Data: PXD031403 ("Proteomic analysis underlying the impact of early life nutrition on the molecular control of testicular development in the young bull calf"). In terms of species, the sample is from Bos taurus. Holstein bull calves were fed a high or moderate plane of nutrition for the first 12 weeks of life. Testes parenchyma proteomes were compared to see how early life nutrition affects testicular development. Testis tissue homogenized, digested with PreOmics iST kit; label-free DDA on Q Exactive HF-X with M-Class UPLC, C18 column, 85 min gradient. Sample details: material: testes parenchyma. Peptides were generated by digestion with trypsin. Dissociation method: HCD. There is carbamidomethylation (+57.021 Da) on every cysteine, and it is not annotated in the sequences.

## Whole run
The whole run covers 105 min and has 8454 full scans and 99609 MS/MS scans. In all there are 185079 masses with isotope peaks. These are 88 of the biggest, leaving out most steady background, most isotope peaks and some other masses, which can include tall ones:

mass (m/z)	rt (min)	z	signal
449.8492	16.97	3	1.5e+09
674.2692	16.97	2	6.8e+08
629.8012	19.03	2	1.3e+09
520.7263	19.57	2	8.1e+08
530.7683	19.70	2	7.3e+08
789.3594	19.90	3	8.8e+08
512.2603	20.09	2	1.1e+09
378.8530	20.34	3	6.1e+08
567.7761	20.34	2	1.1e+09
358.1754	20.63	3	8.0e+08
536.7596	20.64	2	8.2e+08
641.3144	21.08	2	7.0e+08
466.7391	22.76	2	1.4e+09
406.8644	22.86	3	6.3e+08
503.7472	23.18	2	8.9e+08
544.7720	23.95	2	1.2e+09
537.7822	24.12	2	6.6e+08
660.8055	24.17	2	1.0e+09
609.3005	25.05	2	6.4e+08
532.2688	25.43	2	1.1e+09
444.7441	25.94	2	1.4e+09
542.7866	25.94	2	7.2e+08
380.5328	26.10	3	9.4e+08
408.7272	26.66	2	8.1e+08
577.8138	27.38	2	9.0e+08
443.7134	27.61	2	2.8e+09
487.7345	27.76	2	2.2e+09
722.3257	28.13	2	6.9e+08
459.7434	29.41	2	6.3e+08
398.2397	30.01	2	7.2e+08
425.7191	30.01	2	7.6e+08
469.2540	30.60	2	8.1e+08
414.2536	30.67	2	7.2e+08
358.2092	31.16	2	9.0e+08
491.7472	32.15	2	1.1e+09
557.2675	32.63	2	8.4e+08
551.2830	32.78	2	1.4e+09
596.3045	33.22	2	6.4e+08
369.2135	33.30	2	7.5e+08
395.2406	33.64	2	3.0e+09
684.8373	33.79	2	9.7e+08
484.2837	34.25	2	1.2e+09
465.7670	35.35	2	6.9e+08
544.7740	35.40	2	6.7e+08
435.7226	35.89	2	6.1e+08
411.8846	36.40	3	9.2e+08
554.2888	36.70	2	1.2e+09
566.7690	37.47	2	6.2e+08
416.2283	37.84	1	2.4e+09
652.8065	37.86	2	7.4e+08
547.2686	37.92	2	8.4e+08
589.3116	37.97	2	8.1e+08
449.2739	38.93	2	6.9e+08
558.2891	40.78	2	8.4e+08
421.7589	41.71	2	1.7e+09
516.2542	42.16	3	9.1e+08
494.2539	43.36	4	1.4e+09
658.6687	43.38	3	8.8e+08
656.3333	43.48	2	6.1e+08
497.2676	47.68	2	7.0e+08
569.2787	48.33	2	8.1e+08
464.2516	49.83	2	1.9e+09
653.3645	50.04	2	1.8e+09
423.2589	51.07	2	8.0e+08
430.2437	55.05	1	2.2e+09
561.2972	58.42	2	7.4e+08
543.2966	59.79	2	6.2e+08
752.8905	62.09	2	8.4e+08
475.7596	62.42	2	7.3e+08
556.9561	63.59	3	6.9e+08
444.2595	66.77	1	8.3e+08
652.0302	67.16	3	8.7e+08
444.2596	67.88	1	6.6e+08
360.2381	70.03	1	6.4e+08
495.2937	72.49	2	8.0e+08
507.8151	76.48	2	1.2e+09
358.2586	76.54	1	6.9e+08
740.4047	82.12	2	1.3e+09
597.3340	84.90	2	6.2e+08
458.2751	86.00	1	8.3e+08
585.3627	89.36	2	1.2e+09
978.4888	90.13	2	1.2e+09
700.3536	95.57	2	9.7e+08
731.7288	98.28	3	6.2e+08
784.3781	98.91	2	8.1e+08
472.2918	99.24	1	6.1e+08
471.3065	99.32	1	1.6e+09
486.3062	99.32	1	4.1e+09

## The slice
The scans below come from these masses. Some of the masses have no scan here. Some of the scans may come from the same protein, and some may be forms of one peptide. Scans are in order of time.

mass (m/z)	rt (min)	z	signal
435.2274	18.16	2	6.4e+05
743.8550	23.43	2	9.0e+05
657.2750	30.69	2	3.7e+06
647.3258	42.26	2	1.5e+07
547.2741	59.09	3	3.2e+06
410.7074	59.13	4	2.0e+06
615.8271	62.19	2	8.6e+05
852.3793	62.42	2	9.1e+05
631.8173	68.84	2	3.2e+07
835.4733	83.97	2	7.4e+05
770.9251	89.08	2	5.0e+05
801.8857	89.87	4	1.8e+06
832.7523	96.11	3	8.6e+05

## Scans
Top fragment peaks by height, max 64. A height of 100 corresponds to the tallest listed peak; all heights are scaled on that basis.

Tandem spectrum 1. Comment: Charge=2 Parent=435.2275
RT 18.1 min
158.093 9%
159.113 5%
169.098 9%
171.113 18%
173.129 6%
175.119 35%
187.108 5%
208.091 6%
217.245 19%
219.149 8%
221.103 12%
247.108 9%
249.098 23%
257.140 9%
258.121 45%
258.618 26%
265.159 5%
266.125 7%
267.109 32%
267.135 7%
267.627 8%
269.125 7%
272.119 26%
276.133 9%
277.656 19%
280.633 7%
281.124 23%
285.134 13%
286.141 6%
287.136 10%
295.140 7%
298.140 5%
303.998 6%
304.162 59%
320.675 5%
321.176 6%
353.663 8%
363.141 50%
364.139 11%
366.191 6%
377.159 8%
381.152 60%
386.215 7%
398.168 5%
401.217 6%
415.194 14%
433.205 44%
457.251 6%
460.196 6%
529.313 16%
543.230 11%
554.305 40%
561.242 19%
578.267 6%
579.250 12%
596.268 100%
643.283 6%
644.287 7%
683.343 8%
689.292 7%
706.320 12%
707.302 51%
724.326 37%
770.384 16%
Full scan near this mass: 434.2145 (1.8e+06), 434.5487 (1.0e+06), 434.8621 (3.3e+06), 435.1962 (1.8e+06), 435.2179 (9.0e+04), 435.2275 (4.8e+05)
Fragment matches: 175.119 is y1, 386.215 is y4, 457.251 is y5, 554.305 is y6, 277.656 is y6²⁺, 683.343 is y7, 770.384 is y8, 187.108 is b2, 158.093 is y1-NH3, 169.098 is b2-H2O, 298.140 is b3-H2O, 159.113 is a2
Best hit: VSEPAGGPR
Estimated probability: 0.99
From: Ataxin 2 like (ATXN2L, E1BJ59)
Probable second peptide in the scan: EHNPTQYEER, charge 3, m/z 434.86; its peaks: 267.109 is b2, 304.162 is y2, 381.152 is b3, 433.205 is y3, 579.250 is b5, 596.268 is y4, 724.326 is y5

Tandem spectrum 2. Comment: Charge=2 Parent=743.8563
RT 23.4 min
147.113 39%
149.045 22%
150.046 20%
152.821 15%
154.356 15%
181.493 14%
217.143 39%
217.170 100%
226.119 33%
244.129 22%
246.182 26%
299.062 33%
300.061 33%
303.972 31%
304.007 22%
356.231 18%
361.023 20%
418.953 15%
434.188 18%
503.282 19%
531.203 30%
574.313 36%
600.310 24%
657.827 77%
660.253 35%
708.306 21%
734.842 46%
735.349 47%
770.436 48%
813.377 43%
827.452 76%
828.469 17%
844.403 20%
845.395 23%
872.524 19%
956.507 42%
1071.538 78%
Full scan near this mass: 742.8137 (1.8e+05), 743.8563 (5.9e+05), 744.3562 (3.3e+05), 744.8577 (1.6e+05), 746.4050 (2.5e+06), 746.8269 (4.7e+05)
Fragment matches: 147.113 is y1, 246.182 is y2, 503.282 is y4, 574.313 is y5, 770.436 is y7, 827.452 is y8, 956.507 is y9, 1071.538 is y10, 600.310 is y11²⁺, 657.827 is y12²⁺, 531.203 is b5, 660.253 is b6, 356.231 is y3-H2O, 734.842 is parent-H2O²⁺, 735.349 is parent-NH3²⁺, 244.129 is internal-DK
Best hit: GDDKDEGPVAEQVK
Estimated probability: 0.99
From: Ataxin 2 like (ATXN2L, E1BJ59)

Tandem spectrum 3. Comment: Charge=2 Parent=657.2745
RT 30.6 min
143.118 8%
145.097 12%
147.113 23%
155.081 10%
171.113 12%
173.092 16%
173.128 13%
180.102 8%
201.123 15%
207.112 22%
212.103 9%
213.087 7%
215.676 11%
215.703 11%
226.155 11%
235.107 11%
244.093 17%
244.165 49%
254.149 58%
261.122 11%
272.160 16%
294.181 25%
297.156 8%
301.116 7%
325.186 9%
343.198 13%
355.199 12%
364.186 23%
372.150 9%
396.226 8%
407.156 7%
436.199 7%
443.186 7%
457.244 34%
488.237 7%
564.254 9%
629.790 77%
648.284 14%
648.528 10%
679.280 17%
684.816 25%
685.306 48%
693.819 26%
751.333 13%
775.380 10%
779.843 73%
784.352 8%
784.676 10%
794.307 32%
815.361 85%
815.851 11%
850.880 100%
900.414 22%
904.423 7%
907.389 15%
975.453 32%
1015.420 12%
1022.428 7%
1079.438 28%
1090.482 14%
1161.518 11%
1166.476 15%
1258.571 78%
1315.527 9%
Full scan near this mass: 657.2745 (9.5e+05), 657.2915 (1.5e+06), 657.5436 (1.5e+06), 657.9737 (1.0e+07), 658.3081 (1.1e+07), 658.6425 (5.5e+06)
Fragment matches: 436.199 is y3, 564.254 is y4, 679.280 is y5, 794.307 is y6, 907.389 is y7, 1022.428 is y8, 1079.438 is y9, 1166.476 is y10, 235.107 is b2, 407.156 is b4, 207.112 is a2
Best hit: FSGDLDDQTCR
Estimated probability: 0.90
From: Lupus La protein homolog (SSB, P10881)
Probable second peptide in the scan: ATVAAGDQPADAEMRDEPK, charge 3, m/z 657.97; its peaks: 147.113 is y1, 173.092 is b2, 244.165 is y2, 272.160 is b3, 343.198 is b4, 488.237 is y4, 775.380 is y6, 904.423 is y7, 975.453 is y8, 1090.482 is y9, 1161.518 is y10, 1258.571 is y11

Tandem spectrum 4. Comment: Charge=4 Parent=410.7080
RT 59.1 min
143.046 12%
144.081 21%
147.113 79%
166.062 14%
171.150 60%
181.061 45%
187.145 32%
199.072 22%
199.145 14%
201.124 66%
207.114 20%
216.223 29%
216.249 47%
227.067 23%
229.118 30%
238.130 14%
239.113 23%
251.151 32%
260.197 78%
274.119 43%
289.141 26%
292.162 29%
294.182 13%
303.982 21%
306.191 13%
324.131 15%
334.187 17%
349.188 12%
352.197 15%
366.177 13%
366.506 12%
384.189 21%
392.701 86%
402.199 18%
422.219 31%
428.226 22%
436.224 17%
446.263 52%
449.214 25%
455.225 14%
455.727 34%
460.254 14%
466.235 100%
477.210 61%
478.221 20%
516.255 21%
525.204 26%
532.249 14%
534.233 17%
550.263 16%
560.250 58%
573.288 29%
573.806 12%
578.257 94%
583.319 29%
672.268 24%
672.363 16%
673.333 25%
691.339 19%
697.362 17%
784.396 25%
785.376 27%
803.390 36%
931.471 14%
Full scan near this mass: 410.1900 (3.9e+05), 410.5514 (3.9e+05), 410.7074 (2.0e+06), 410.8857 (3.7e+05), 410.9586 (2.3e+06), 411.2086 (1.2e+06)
Fragment matches: 147.113 is y1, 260.197 is y2, 446.263 is y4, 583.319 is y5, 292.162 is y5²⁺, 697.362 is y6, 349.188 is y6²⁺, 784.396 is y7, 392.701 is y7²⁺, 931.471 is y8, 466.235 is y8²⁺, 428.226 is y11³⁺, 384.189 is y7-NH3²⁺, 227.067 is b2-H2O, 477.210 is b4-H2O, 578.257 is b5-H2O, 691.339 is b6-H2O, 324.131 is internal-HGE, 334.187 is internal-LHT-H2O, 352.197 is internal-LHT, 366.177 is internal-DLH
Best hit: EDLHTLFSNHGEIK
Estimated probability: 0.99
From: Lupus La protein homolog (SSB, P10881)

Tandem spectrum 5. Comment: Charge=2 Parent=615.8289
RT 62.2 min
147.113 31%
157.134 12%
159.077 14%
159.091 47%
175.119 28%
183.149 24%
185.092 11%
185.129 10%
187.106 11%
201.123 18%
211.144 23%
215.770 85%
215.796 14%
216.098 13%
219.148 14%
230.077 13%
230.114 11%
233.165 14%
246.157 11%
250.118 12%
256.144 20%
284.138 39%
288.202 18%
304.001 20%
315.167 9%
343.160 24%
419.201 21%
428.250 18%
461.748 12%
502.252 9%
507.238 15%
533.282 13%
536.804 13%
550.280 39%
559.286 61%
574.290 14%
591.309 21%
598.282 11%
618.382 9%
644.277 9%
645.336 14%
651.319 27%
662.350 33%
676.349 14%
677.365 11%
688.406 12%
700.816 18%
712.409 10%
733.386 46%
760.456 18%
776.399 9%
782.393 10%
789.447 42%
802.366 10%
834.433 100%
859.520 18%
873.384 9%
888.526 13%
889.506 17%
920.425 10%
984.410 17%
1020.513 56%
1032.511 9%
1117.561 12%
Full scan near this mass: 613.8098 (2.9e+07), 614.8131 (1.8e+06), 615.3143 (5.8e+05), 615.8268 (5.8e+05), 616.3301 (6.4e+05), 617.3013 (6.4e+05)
Fragment matches: 175.119 is y1, 288.202 is y2, 591.309 is y5, 662.350 is y6, 733.386 is y7, 834.433 is y8, 1020.513 is y9, 1117.561 is y10, 559.286 is y10²⁺, 211.144 is b2, 574.290 is y5-NH3, 502.252 is y9-NH3²⁺, 550.280 is y10-H2O²⁺, 183.149 is a2, 230.114 is internal-AAS, 159.091 is W immonium
Best hit: IPWTAASSELR
Estimated probability: 0.99
From: SRA stem-loop-interacting RNA-binding protein, mitochondrial (SLIRP, Q32P59)

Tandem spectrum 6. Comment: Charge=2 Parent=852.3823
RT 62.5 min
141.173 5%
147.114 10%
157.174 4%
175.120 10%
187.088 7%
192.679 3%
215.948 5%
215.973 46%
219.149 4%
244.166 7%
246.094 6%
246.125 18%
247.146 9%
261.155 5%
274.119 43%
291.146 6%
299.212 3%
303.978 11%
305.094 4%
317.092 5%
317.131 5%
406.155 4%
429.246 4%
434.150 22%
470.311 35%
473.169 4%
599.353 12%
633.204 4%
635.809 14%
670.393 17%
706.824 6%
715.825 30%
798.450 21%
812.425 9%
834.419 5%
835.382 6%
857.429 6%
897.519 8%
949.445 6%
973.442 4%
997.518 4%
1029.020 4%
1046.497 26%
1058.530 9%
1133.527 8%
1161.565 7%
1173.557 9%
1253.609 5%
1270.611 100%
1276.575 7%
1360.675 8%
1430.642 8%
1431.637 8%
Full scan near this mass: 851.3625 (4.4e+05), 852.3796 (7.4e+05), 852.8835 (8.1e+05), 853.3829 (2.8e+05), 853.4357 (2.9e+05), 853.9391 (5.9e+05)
Fragment matches: nothing assigned
Best hit: unknown

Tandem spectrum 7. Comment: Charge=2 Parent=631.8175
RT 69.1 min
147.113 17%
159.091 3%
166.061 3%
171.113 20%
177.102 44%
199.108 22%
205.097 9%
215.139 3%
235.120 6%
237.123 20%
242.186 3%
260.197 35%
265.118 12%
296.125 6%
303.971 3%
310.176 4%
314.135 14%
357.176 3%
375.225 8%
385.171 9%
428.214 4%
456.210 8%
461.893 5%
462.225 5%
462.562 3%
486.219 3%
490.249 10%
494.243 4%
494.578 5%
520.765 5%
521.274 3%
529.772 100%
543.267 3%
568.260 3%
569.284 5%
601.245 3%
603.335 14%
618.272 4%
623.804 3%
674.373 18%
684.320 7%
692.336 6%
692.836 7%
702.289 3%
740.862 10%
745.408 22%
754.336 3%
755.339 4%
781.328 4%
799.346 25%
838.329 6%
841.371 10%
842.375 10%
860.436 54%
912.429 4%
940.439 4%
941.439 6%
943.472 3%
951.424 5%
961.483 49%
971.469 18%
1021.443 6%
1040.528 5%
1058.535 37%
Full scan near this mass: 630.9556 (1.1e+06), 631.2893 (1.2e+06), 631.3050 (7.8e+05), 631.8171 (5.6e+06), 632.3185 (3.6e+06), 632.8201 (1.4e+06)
Fragment matches: 147.113 is y1, 260.197 is y2, 375.225 is y3, 490.249 is y4, 603.335 is y5, 674.373 is y6, 745.408 is y7, 860.436 is y8, 961.483 is y9, 1058.535 is y10, 529.772 is y10²⁺, 205.097 is b2, 242.186 is y2-H2O, 943.472 is y9-H2O, 1040.528 is y10-H2O, 520.765 is y10-H2O²⁺, 177.102 is a2, 171.113 is internal-PT-CO, 199.108 is internal-PT, 296.125 is internal-PTD-H2O, 314.135 is internal-PTD, 385.171 is internal-PTDA, 456.210 is internal-PTDAA
Best hit: GFPTDAALDDIK
Estimated probability: 0.99
From: Lupus La protein homolog (SSB, P10881)
Probable second peptide in the scan: GHDLNEDGLVSWEEYK, charge 3, m/z 630.96; its peaks: 310.176 is y2, 568.260 is y4, 754.336 is y5, 838.329 is b8, 841.371 is y6, 940.439 is y7

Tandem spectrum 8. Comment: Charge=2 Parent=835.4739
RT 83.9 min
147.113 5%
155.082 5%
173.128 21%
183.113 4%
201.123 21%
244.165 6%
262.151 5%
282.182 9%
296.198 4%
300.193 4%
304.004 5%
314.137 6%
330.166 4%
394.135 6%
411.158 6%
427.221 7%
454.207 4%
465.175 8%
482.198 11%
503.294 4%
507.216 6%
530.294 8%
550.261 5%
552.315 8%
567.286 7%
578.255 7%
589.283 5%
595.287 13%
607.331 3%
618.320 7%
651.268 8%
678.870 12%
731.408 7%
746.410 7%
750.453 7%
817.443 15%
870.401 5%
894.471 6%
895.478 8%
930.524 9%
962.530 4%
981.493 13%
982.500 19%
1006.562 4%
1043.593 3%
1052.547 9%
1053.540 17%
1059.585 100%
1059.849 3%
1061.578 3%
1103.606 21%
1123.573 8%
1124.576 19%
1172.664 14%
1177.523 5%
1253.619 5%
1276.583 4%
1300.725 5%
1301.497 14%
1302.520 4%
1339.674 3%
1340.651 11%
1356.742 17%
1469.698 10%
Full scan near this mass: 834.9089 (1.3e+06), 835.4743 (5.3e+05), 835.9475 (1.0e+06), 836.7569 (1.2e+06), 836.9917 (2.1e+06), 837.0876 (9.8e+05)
Fragment matches: 147.113 is y1, 746.410 is y7, 817.443 is y8, 930.524 is y9, 1043.593 is y10, 1356.742 is y13, 678.870 is y13²⁺, 201.123 is b2, 183.113 is b2-H2O, 296.198 is b3-H2O, 173.128 is a2
Best hit: VTIPTDLIASNGEVIK
Estimated probability: 0.90
From: Dystroglycan 1 (DAG1, O18738)
Probable second peptide in the scan: TVESEAASYLDQISR, charge 2, m/z 834.91; its peaks: 262.151 is y2, 330.166 is b3, 503.294 is y4, 618.320 is y5, 731.408 is y6, 894.471 is y7, 1123.573 is y10

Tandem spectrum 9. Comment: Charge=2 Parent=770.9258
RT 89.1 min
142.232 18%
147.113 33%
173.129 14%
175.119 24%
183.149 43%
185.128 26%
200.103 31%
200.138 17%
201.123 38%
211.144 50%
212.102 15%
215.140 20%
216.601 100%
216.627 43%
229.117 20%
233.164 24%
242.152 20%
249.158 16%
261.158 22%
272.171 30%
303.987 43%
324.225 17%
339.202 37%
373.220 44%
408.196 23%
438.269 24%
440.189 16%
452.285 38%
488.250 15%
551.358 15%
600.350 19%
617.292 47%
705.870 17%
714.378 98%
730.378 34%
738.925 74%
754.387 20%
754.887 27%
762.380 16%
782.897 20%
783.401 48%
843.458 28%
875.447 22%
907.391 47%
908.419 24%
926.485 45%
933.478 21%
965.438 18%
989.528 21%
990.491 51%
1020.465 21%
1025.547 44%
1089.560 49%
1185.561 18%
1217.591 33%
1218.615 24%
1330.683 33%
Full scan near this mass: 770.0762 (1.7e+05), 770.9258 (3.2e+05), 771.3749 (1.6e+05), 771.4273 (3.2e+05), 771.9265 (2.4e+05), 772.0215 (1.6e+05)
Fragment matches: 175.119 is y1, 272.171 is y2, 373.220 is y3, 488.250 is y4, 617.292 is y5, 730.378 is y6, 843.458 is y7, 990.491 is y8, 1089.560 is y9, 1330.683 is y11, 714.378 is y12²⁺, 211.144 is b2, 324.225 is b3, 452.285 is b4, 551.358 is b5, 705.870 is y12-NH3²⁺, 183.149 is a2, 738.925 is parent-CH4SO²⁺, 339.202 is internal-PLQ, 438.269 is internal-PLQV
Best hit: LPLQVM(ox)LLEDTPR
Estimated probability: 0.99
From: Chromosome 23 C6orf89 homolog (C23H6orf89, A0ABI0P6X2)

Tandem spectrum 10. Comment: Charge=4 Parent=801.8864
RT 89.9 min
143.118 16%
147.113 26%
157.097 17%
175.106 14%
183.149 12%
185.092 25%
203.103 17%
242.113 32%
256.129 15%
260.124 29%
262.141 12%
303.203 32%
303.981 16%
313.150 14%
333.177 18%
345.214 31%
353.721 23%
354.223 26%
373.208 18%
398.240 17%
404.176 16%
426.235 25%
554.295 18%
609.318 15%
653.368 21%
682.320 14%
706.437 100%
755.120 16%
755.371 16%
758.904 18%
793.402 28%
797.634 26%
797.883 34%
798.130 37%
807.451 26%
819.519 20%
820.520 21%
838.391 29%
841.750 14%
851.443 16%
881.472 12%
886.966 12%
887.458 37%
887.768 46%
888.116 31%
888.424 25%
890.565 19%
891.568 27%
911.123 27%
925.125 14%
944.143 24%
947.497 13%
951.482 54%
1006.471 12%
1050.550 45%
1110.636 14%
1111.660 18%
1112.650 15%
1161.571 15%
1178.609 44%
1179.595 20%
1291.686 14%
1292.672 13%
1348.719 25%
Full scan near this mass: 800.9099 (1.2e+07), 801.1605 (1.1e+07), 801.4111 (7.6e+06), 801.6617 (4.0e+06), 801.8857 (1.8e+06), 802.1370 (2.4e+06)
Fragment matches: 147.113 is y1, 303.203 is y3, 881.472 is y8, 851.443 is y15²⁺, 841.750 is y22³⁺, 925.125 is y24³⁺, 682.320 is b6, 797.634 is parent-NH3⁴⁺, 797.883 is parent-NH3⁴⁺ isotope, 798.130 is parent-NH3⁴⁺ 2nd isotope
Best hit: GMGWIHFSSEEELHNALQQENHVIDGVK
Estimated probability: 0.60
Other possibilities: other [0.40]
From: SRA stem-loop-interacting RNA-binding protein, mitochondrial (SLIRP, Q32P59), if the peptide is right
Probable second peptide in the scan: SPAGLQVLNDYLADK, charge 2, m/z 802.42; its peaks: 185.092 is b2, 256.129 is b3, 262.141 is y2, 313.150 is b4, 333.177 is y3, 426.235 is b5, 554.295 is b6, 653.368 is b7, 838.391 is y7, 951.482 is y8, 1050.550 is y9, 1178.609 is y10, 1291.686 is y11, 1348.719 is y12

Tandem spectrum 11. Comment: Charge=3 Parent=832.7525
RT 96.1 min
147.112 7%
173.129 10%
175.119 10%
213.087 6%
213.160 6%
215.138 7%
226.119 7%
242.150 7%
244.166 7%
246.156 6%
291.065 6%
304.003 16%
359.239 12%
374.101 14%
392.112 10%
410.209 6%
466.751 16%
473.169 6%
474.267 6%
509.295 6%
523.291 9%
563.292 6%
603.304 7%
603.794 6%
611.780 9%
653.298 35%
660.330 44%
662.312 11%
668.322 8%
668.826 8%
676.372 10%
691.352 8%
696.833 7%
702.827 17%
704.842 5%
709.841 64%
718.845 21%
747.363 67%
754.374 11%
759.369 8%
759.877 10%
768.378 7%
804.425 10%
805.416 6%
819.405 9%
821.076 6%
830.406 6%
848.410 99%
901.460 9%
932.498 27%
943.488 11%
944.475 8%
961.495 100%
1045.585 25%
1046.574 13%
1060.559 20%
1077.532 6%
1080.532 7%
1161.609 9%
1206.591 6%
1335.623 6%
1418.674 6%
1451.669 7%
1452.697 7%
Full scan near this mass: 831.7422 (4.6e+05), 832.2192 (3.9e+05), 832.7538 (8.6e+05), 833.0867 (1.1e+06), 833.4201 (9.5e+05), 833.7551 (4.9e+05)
Fragment matches: nothing assigned
Best hit: unassigned

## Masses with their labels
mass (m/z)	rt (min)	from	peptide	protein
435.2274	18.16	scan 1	VSEPAGGPR	ATXN2L
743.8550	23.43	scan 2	GDDKDEGPVAEQVK	ATXN2L
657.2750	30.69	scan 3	FSGDLDDQTCR	SSB
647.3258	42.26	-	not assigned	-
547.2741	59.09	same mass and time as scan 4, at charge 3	EDLHTLFSNHGEIK	SSB
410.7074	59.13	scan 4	EDLHTLFSNHGEIK	SSB
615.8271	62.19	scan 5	IPWTAASSELR	SLIRP
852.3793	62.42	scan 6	not assigned	-
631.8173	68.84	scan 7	GFPTDAALDDIK	SSB
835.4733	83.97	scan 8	VTIPTDLIASNGEVIK	DAG1
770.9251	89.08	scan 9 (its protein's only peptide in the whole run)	LPLQVM(ox)LLEDTPR	C23H6orf89 (rests on one peptide)
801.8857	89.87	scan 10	GMGWIHFSSEEELHNALQQENHVIDGVK (uncertain)	SLIRP, if the peptide is right
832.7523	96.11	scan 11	not assigned	-

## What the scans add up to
- Scans 1 and 2: 2 peptides of Ataxin 2 like (ATXN2L, E1BJ59). These scans cover residues 168-176 and 643-656 of its 1078 residues.
- Scans 3, 4 and 7: 3 peptides of Lupus La protein homolog (SSB, P10881). These scans cover residues 117-128 and 236-260 of its 404 residues.